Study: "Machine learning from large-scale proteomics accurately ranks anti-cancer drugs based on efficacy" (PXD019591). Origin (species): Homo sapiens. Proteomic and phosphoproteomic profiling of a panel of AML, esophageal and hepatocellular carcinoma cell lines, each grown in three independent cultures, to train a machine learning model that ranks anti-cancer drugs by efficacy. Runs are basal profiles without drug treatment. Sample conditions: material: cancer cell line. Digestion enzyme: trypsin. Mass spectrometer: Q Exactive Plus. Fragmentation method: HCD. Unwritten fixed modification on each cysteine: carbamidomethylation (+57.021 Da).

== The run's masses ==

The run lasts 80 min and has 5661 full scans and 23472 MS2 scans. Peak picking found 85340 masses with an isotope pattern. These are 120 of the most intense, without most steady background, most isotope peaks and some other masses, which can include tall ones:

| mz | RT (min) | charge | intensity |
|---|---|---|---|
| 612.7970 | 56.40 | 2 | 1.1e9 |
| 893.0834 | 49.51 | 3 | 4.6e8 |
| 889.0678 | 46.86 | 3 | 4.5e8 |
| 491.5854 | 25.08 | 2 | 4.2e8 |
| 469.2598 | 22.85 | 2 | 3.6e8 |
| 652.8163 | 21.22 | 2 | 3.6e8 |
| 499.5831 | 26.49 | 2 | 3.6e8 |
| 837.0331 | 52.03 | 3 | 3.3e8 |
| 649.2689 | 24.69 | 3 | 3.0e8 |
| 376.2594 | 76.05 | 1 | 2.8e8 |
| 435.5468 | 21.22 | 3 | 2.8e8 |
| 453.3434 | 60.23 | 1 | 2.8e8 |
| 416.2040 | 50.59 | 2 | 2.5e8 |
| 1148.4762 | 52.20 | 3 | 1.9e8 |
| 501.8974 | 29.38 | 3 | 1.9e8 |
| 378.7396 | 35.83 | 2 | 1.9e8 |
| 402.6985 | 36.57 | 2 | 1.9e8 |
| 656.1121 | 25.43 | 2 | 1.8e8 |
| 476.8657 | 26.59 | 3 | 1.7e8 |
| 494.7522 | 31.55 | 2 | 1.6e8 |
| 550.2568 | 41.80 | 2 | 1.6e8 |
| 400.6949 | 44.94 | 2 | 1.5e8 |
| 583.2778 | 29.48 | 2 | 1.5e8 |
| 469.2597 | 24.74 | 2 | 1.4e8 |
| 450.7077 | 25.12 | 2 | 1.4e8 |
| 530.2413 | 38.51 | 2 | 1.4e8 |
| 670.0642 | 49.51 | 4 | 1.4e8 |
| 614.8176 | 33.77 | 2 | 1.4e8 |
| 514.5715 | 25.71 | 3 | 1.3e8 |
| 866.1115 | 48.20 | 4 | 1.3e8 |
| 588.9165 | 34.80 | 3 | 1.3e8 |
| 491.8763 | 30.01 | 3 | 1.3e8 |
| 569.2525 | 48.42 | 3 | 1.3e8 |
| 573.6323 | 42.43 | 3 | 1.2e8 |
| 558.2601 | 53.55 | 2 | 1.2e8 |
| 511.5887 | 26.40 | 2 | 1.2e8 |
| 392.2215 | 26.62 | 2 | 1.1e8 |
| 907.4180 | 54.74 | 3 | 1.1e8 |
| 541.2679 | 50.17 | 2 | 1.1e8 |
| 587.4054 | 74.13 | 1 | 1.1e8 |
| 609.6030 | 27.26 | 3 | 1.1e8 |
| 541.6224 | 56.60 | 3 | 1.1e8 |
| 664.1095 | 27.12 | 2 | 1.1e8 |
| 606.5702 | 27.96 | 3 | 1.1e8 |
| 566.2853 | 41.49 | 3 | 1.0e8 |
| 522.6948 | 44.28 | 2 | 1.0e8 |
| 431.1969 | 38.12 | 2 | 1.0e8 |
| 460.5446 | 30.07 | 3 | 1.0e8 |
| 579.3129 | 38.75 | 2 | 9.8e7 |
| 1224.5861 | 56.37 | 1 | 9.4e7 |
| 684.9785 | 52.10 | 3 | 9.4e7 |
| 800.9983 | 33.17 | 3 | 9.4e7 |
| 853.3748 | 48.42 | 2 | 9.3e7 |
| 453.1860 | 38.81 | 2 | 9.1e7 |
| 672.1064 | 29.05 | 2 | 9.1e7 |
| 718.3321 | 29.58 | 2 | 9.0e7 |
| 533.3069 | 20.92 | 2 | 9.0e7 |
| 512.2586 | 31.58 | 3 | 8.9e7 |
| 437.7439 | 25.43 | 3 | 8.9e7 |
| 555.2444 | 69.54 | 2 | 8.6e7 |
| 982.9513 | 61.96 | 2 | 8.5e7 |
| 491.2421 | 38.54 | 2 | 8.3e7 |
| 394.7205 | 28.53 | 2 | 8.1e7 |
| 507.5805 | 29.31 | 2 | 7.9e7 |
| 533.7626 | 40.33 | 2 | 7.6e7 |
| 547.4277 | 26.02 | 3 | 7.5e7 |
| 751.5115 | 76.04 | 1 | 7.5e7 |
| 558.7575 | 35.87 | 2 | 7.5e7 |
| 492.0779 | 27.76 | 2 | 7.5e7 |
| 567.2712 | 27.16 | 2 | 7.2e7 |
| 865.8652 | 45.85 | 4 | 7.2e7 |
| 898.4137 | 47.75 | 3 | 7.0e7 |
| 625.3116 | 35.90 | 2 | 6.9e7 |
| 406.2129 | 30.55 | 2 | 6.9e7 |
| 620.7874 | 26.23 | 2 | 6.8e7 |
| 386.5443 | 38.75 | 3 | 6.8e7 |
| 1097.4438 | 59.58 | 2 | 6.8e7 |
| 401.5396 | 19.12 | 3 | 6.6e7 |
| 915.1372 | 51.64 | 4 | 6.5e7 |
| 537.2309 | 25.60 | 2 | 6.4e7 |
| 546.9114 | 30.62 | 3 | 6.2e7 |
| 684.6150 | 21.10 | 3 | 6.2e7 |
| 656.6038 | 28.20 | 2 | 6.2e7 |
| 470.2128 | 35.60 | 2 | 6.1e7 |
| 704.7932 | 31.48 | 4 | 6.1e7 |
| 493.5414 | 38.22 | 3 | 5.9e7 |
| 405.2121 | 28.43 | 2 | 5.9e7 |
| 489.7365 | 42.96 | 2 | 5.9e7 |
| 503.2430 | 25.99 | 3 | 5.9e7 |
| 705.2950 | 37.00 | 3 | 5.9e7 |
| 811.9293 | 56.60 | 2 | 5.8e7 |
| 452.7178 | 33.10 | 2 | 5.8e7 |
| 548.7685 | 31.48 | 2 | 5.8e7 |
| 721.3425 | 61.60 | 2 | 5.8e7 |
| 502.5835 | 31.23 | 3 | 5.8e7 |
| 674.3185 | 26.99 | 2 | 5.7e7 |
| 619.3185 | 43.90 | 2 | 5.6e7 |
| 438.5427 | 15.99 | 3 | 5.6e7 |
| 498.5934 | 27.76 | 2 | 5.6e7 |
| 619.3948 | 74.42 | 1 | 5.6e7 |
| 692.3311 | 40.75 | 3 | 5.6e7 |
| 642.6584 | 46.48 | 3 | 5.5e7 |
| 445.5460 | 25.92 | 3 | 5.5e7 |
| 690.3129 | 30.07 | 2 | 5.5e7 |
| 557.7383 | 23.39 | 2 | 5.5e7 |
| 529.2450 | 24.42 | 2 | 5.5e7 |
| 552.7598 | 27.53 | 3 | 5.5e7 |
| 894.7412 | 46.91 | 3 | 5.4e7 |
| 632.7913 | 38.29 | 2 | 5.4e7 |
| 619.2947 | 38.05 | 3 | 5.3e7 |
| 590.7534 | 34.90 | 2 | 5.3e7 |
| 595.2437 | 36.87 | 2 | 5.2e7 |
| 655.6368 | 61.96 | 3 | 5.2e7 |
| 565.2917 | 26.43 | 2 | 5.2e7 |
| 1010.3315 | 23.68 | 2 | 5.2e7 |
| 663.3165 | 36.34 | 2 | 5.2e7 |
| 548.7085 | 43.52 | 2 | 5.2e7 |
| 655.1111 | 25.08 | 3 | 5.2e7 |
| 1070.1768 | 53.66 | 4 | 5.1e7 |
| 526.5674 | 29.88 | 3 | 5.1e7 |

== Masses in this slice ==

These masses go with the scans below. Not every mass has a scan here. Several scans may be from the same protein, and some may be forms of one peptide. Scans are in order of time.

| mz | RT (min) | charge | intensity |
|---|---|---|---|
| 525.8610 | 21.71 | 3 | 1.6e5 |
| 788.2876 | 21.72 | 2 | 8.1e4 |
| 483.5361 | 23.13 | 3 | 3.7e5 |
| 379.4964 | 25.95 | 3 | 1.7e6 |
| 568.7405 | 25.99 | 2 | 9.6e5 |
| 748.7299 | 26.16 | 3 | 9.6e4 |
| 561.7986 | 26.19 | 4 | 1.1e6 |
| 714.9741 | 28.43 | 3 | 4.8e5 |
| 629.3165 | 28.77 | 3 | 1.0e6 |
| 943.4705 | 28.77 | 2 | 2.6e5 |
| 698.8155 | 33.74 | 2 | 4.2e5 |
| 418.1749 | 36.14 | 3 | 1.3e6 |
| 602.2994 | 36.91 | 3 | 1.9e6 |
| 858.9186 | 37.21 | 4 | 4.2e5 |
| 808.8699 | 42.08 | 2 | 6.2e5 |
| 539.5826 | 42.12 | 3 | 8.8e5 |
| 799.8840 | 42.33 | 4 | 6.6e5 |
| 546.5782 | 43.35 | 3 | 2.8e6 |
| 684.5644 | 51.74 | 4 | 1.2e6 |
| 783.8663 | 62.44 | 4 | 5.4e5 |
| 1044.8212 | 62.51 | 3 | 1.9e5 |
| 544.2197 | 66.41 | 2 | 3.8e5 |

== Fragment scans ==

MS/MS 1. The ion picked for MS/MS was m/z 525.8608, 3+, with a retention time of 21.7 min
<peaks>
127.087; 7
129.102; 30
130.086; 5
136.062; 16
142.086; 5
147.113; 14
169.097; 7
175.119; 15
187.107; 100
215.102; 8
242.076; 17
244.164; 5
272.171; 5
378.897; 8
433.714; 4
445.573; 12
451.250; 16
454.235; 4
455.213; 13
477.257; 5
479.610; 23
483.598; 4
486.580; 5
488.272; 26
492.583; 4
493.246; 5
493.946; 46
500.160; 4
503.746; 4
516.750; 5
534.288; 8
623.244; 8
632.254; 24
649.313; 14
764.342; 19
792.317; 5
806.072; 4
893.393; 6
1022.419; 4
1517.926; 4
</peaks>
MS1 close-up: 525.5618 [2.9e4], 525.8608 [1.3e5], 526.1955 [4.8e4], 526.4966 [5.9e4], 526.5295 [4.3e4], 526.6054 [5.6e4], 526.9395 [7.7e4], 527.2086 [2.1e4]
Assignments: y1-H2O (129.102), y1-NH3 (130.086), y1 (147.113), a2 (187.107), b2 (215.102), y5 (534.288), y12-H3PO4^2 (632.254), y6 (649.313), y7 (764.342), y8 (893.393), y9 (1022.419)
Putative peptide: DVGS[Phospho]DEEDDSGKDK [almost certain]

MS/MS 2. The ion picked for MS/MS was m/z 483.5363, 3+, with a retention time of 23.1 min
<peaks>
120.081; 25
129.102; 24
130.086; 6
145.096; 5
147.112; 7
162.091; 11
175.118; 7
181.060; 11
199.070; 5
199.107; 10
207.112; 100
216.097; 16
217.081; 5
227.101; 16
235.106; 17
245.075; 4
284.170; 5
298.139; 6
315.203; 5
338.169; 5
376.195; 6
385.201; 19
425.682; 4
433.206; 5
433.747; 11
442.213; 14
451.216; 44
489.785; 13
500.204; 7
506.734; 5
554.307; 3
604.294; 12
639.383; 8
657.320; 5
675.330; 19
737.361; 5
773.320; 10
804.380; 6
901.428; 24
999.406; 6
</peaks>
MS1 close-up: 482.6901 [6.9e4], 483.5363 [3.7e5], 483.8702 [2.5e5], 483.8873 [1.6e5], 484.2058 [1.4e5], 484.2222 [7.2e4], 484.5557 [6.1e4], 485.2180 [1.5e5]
Assignments: Imm-F (120.081), y1-H2O (129.102), y1-NH3 (130.086), y1 (147.112), PE-CO internal (199.107), a2 (207.112), SQ internal (216.097), PE internal (227.101), b2 (235.106), y2 (284.170), PEA internal (298.139), y7-H3PO4^2 (338.169), y9-H3PO4^2 (451.216), y9^2 (500.204), y6-H3PO4 (604.294), y7-H3PO4 (675.330), y7 (773.320), y8-H3PO4 (804.380), y9-H3PO4 (901.428), y9 (999.406)
Putative peptide: SFSQPEAGGS[Phospho]HHK [almost certain]

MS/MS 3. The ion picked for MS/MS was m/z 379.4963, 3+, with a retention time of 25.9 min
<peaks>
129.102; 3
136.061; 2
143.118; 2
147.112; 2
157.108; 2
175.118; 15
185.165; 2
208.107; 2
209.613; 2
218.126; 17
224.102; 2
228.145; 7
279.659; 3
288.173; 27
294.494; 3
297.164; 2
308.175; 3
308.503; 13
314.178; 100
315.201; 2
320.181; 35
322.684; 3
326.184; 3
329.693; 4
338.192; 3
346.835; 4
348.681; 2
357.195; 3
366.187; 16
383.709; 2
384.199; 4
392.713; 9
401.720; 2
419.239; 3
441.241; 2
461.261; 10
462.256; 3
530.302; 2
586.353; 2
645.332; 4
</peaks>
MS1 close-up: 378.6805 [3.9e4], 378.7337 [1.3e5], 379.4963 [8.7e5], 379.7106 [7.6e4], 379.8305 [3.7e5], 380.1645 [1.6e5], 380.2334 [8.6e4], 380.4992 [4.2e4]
Assignments: y1-H2O (157.108), y1 (175.118), b2 (228.145), y4-NH3^2 (279.659), y4^2 (288.173), b3-H3PO4 (297.164), y5-H3PO4^2 (322.684), prec-H3PO4^3 (346.835), y3-NH3 (461.261)
Putative peptide: RAS[Phospho]S[Phospho]PFRR [almost certain]

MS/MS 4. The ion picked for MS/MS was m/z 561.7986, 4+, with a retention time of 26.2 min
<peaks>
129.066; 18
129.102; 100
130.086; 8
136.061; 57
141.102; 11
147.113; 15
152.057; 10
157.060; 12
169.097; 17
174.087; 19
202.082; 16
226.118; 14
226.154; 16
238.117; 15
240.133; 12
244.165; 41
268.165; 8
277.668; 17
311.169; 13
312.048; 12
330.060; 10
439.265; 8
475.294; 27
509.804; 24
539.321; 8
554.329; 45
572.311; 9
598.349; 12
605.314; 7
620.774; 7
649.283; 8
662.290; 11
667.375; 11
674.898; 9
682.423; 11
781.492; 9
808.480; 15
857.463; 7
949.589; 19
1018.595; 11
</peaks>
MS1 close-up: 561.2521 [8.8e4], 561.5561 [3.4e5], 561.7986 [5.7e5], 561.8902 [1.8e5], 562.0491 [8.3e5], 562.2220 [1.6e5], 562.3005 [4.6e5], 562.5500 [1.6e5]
Assignments: y1-H2O (129.102), y1-NH3 (130.086), PA-CO internal (141.102), y1 (147.113), PA internal (169.097), a2 (174.087), b2 (202.082), y2-H2O (226.154), PAA internal (240.133), y2 (244.165), PAV internal (268.165), y6^2 (277.668), PAAA internal (311.169), y10^2 (475.294), y11-H3PO4^2 (509.804), y6 (554.329), y14-H3PO4^2 (674.898), y7 (682.423), y8 (781.492), y17-H3PO4^2 (808.480), y17^2 (857.463), y10 (949.589), y11-H3PO4 (1018.595)
Putative peptide: NSSNKPAVTTKS[Phospho]PAVKPAAAPK [highly likely]

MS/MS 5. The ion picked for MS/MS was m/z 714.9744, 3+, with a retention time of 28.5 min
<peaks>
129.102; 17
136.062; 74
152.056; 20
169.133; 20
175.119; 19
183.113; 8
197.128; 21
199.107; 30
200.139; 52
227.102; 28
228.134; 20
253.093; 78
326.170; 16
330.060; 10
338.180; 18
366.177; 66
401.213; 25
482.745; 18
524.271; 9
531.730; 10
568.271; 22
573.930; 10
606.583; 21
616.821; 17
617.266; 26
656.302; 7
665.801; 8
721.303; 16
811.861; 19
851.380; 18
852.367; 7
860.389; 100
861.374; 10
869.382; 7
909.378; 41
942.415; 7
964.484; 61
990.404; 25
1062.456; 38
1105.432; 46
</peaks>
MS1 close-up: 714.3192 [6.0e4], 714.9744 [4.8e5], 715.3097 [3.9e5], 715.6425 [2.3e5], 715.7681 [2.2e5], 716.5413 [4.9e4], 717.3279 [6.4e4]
Assignments: a2 (169.133), y1 (175.119), b2 (197.128), b3 (326.170), y3 (401.213), y18^3 (606.583), y17-H3PO4^2 (811.861), y18-H3PO4^2 (860.389), y18^2 (909.378)
Putative peptide: VPEPPSSHSQGSGPSSGS[Phospho]PER [about even]; VPEPPSSHSQGSGPS[Phospho]SGSPER [less likely]; VPEPPSSHSQGSGPSS[Phospho]GSPER [less likely]; VPEPPSSHSQGS[Phospho]GPSSGSPER [less likely]

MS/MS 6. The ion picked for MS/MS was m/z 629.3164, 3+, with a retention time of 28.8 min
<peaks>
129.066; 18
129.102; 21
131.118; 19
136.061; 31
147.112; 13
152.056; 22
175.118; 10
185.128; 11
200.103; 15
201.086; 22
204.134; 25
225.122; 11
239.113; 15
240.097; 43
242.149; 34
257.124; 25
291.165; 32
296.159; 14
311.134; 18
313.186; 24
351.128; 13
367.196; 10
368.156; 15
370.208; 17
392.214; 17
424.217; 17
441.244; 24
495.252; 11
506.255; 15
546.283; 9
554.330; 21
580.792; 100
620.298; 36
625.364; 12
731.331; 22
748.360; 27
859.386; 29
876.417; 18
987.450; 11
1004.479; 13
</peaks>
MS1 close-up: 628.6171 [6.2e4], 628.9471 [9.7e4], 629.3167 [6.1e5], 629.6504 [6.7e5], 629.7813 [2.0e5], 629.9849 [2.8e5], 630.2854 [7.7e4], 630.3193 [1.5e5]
Assignments: y1-H2O (129.102), y1 (147.112), AL internal (185.128), QA internal (200.103), AE internal (201.086), y2 (204.134), b2-NH3 (225.122), b2 (242.149), QQ internal (257.124), y3 (291.165), QAL internal (313.186), b3 (370.208), y4 (392.214), b4-NH3 (424.217), b4 (441.244), y5 (506.255), b5 (554.330), y6 (620.298), b6 (625.364), y7-NH3 (731.331), y7 (748.360), y8-NH3 (859.386), y8 (876.417), y9-NH3 (987.450), y9 (1004.479)
Putative peptide: LQQALAEQQQQNNTSGK [almost certain]

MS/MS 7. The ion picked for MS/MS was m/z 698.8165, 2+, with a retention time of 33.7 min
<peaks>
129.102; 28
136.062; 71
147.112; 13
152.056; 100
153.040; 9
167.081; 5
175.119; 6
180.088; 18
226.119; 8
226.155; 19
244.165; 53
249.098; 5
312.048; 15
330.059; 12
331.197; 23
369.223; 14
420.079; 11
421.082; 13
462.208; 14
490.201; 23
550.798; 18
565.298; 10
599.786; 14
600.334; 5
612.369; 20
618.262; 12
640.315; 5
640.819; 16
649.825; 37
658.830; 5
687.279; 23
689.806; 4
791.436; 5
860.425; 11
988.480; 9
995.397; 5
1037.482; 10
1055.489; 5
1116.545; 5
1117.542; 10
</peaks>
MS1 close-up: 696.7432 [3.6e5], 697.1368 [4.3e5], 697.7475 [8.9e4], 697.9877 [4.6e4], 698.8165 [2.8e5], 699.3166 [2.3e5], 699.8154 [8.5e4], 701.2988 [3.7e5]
Assignments: y1-H2O (129.102), y1 (147.112), y2-H2O (226.155), y2 (244.165), y3 (331.197), a5 (462.208), b5 (490.201), y11-H3PO4^2 (550.798), y11^2 (599.786), y6 (612.369), b6 (618.262), prec-H3PO4^2 (649.825), b7-H3PO4 (687.279), prec-H2O^2 (689.806), b9 (995.397), b11-H3PO4 (1055.489)
Putative peptide: [Gln->pyro-Glu]-QSPGHQS[Phospho]PLASPK [almost certain]

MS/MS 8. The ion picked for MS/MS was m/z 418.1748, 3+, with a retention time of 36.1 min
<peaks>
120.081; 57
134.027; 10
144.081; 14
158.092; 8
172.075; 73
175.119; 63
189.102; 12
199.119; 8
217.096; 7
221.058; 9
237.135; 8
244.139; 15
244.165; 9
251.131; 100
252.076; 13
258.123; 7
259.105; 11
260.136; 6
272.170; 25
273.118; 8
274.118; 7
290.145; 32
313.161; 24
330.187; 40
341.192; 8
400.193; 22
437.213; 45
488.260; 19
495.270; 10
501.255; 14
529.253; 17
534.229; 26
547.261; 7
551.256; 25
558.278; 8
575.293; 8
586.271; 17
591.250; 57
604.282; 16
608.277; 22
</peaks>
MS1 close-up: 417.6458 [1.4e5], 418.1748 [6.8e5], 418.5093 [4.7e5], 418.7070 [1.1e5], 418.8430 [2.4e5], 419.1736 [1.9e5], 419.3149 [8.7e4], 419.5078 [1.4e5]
Assignments: Imm-F (120.081), y1-NH3 (158.092), y1 (175.119), b2 (244.139), y2-NH3 (273.118), y2 (290.145), b3-H3PO4 (313.161), b4-H3PO4 (400.193), y3 (437.213), y4-NH3 (534.229), b5-H3PO4 (547.261), y4 (551.256), y5-NH3 (591.250), b6-H3PO4 (604.282), y5 (608.277)
Putative peptide: RSS[Phospho]SFGNFDR [about even]; RSSS[Phospho]FGNFDR [less likely]; RS[Phospho]SSFGNFDR [less likely]

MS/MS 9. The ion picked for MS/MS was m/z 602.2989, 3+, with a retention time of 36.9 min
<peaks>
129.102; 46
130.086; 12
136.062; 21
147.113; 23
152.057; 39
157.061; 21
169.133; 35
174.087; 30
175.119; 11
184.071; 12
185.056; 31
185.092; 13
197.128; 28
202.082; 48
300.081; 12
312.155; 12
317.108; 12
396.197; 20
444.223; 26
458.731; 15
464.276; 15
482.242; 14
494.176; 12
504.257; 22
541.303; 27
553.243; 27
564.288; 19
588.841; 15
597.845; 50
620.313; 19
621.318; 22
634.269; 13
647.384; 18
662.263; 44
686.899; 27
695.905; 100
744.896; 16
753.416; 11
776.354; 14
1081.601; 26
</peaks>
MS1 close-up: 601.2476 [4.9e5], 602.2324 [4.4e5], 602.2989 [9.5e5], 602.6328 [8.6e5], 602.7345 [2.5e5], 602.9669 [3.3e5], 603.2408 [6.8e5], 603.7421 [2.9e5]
Assignments: y1-H2O (129.102), y1-NH3 (130.086), y1 (147.113), PV-CO internal (169.133), a2 (174.087), b2-H2O (184.071), b2-NH3 (185.056), PV internal (197.128), b2 (202.082), b3-NH3 (300.081), DPV internal (312.155), b3 (317.108), y10-H3PO4^2 (541.303), y15^3 (564.288), y11-H3PO4^2 (597.845), y12-H3PO4^2 (647.384), y13-H3PO4^2 (695.905), y13^2 (744.896), y14-H3PO4^2 (753.416), y10-H3PO4 (1081.601)
Putative peptide: NSDPVIGTHTEKVS[Phospho]LK [less likely]; NSDPVIGT[Phospho]HTEKVSLK [less likely]; NSDPVIGTHT[Phospho]EKVSLK [less likely]

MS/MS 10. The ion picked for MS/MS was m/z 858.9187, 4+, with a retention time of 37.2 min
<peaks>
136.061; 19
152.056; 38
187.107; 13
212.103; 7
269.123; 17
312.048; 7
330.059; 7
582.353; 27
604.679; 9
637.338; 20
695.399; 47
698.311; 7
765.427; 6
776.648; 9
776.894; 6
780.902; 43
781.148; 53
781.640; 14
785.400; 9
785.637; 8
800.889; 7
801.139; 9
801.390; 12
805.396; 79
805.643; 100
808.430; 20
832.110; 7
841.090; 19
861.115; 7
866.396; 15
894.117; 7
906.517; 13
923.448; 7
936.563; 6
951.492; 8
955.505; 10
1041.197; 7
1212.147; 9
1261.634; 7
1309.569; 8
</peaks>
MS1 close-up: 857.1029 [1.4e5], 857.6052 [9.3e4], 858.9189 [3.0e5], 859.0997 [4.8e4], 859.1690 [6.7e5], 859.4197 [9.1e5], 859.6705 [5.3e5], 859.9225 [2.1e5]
Assignments: a2 (187.107), PGG internal (212.103), PGGG internal (269.123), y10^2 (582.353), y17^3 (637.338), y12^2 (695.399), y14-H3PO4^2 (765.427), y33^4 (805.396), y33^4 M+1 (805.643), y24^3 (841.090), y17-H3PO4^2 (906.517), y8 (936.563), y17^2 (955.505), y24-H3PO4^2 (1212.147)
Putative peptide: DVPGGGPSSSAPAGAEADGPKAS[Phospho]PEARPQIPTKPR [about even]

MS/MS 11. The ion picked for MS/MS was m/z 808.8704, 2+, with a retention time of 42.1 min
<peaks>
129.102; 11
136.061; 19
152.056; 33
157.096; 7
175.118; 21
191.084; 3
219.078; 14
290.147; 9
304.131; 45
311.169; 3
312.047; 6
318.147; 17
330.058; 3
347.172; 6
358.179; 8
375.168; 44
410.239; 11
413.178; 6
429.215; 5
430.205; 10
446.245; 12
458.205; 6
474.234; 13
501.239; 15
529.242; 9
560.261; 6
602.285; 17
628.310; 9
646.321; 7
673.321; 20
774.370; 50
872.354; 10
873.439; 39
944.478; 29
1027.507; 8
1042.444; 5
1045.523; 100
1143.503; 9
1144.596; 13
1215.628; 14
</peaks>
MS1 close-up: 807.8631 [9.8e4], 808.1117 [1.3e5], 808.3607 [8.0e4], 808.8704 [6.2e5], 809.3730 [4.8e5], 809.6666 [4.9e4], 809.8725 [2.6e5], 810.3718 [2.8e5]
Assignments: a2 (129.102), b2 (157.096), y1 (175.118), M[Oxidation]A-CO internal (191.084), M[Oxidation]A internal (219.078), y2 (290.147), b3 (304.131), b4-CH4SO (311.169), VM[Oxidation]A internal (318.147), a4 (347.172), b4 (375.168), b5-CH4SO (410.239), y4-H3PO4 (430.205), a5 (446.245), b5 (474.234), y5-H3PO4 (501.239), y6-H3PO4 (602.285), b7-H2O (628.310), b7 (646.321), y7-H3PO4 (673.321), y8-H3PO4 (774.370), y8 (872.354), y9-H3PO4 (873.439), y10-H3PO4 (944.478), y10 (1042.444), y11-H3PO4 (1045.523), y11 (1143.503), y12-H3PO4 (1144.596), y13-H3PO4 (1215.628)
Putative peptide: GVM[Oxidation]AVTAVTATAAS[Phospho]DR [almost certain]

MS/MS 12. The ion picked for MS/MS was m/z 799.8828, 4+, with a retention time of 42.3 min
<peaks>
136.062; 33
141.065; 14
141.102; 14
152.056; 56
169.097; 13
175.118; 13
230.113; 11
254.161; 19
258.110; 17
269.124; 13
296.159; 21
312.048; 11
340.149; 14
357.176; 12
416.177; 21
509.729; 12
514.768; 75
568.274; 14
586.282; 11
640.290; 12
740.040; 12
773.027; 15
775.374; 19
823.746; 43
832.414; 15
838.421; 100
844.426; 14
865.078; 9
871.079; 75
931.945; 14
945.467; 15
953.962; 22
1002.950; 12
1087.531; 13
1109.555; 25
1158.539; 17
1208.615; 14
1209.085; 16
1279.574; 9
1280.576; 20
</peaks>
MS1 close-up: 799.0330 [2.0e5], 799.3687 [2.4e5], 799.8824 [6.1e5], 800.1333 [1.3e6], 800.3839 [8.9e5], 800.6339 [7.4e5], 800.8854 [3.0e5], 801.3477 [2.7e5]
Assignments: b2-H2O (141.065), AP-CO internal (141.102), AP internal (169.097), y1 (175.118), TQ internal (230.113), PR internal (254.161), QE internal (258.110), b3-H2O (269.124), PPT internal (296.159), QEV internal (357.176), b4 (416.177), y9^2 (514.768), b6-H2O (568.274), b6 (586.282), y7 (775.374), y24^3 (871.079), y18-H3PO4^2 (953.962), y18^2 (1002.950), y21-H3PO4^2 (1109.555), y21^2 (1158.539)
Putative peptide: GTQEVAPPTPLTPTSHTANTS[Phospho]PRPVSGMER [about even]; GTQEVAPPTPLTPTS[Phospho]HTANTSPRPVSGMER [less likely]; GTQEVAPPTPLTPT[Phospho]SHTANTSPRPVSGMER [less likely]; GTQEVAPPTPLTPTSHT[Phospho]ANTSPRPVSGMER [less likely]

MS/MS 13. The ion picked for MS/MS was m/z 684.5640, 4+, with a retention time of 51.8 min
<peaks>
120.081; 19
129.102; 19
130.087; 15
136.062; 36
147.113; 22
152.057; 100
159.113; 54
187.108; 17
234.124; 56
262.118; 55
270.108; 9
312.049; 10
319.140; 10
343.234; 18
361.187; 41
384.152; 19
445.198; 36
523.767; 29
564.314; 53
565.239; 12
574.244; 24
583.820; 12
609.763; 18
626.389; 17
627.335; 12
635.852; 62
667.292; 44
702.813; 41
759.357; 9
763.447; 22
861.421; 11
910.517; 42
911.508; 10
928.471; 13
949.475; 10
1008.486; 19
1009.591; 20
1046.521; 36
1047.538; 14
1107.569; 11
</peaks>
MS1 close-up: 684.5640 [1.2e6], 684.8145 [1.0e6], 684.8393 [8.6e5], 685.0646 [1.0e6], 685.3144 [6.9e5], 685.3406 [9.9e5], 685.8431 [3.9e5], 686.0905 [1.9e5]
Assignments: no ion series assigned
Putative peptide: no peptide assigned

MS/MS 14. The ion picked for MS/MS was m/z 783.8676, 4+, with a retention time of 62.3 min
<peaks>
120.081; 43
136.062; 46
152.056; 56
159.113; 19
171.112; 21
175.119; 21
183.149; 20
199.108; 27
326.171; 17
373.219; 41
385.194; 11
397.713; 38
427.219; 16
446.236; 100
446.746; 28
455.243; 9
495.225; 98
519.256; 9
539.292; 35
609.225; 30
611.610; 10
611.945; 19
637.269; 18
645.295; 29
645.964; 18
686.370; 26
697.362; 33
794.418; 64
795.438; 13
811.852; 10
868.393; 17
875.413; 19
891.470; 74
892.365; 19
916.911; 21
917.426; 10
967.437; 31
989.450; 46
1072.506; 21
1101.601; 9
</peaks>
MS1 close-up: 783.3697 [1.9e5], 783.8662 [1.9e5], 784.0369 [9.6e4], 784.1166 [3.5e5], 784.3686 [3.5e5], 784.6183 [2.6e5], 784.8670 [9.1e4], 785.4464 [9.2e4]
Assignments: Imm-F (120.081), a2 (171.112), y1 (175.119), b2 (199.108), PLD internal (326.171), y3 (373.219), y8-H3PO4^2 (397.713), b4 (427.219), y9-H3PO4^2 (446.236), y9^2 (495.225), y5-H3PO4 (539.292), PGDHSD internal (609.225), y5 (637.269), b18^3 (645.295), y7-H3PO4 (697.362), y8-H3PO4 (794.418), y9-H3PO4 (891.470), b18^2 (967.437), y9 (989.450), b20^2 (1072.506), y11-H3PO4 (1101.601)
Putative peptide: TPLDLFAHFGPEPGDHSDPLPPSAPS[Phospho]PTR [highly likely]

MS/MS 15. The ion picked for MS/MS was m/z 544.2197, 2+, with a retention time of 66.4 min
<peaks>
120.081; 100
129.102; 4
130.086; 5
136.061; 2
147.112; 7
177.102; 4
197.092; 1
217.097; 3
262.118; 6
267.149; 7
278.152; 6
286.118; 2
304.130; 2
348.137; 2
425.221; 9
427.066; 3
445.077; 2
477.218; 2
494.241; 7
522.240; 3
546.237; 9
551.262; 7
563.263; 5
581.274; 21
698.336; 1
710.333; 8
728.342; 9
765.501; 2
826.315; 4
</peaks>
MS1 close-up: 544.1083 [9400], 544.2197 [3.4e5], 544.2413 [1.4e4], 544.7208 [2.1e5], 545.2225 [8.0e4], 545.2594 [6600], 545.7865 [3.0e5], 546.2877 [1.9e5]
Assignments: Imm-F (120.081), y1-H2O (129.102), y1-NH3 (130.086), y1 (147.112), b3 (262.118), y2 (278.152), y3 (425.221), y4-H3PO4 (494.241), y5-H3PO4 (581.274), y6-H3PO4 (728.342), y6 (826.315)
Putative peptide: GGFFSS[Phospho]FMK [highly likely]; GGFFS[Phospho]SFMK [less likely]

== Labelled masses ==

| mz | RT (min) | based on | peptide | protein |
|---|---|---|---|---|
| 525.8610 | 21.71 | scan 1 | DVGS[Phospho]DEEDDSGKDK | HSP90AB1 (or a close relative) |
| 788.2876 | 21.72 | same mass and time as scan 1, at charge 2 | DVGS[Phospho]DEEDDSGKDK | HSP90AB1 (or a close relative) |
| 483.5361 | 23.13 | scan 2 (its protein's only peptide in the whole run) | SFSQPEAGGS[Phospho]HHK | HNRNPLL (rests on one peptide) |
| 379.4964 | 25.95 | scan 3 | RAS[Phospho]S[Phospho]PFRR | NOLC1 |
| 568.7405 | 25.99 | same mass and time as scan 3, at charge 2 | RAS[Phospho]S[Phospho]PFRR | NOLC1 |
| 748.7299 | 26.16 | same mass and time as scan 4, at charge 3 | NSSNKPAVTTKS[Phospho]PAVKPAAAPK | NOLC1 |
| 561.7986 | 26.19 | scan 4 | NSSNKPAVTTKS[Phospho]PAVKPAAAPK | NOLC1 |
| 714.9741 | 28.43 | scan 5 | VPEPPSSHSQGSGPSSGS[Phospho]PER (site uncertain) | CNTROB |
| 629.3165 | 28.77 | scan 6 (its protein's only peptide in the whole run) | LQQALAEQQQQNNTSGK | MED31 (rests on one peptide) |
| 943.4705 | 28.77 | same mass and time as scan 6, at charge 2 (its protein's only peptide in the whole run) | LQQALAEQQQQNNTSGK | MED31 (rests on one peptide) |
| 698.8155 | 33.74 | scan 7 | [Gln->pyro-Glu]-QSPGHQS[Phospho]PLASPK | ZNF687 |
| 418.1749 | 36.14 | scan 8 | RSS[Phospho]SFGNFDR (site uncertain) | SAMSN1 |
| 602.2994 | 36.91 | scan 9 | NSDPVIGTHTEKVS[Phospho]LK (site uncertain) | SAMSN1 |
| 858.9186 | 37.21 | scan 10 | DVPGGGPSSSAPAGAEADGPKAS[Phospho]PEARPQIPTKPR (uncertain) | MICALL1, if the peptide is right |
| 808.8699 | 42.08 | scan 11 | GVM[Oxidation]AVTAVTATAAS[Phospho]DR | HDGFL2 |
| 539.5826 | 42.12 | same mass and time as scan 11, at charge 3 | GVM[Oxidation]AVTAVTATAAS[Phospho]DR | HDGFL2 |
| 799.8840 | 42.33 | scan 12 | GTQEVAPPTPLTPTSHTANTS[Phospho]PRPVSGMER (site uncertain) | CSNK1D (or a close relative) |
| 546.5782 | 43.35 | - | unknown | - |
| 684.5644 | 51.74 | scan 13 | unknown | - |
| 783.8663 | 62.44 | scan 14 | TPLDLFAHFGPEPGDHSDPLPPSAPS[Phospho]PTR | ZNF687 |
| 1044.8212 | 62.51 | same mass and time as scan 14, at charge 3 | TPLDLFAHFGPEPGDHSDPLPPSAPS[Phospho]PTR | ZNF687 |
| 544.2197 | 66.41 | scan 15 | GGFFSS[Phospho]FMK (site uncertain) | ABL2 |

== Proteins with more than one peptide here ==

- Scans 3 and 4: 2 peptides of Nucleolar and coiled-body phosphoprotein 1 (NOLC1, Q14978). These scans cover residues 386-407 and 620-627 of its 699 residues.
- Scans 7 and 14: 2 peptides of Zinc finger protein 687 (ZNF687, Q8N1G0). These scans cover residues 158-186 and 265-277 of its 1237 residues.
- Scans 8 and 9: 2 peptides of SAM domain-containing protein SAMSN-1 (SAMSN1, Q9NSI8). These scans cover residues 20-29 and 106-121 of its 373 residues.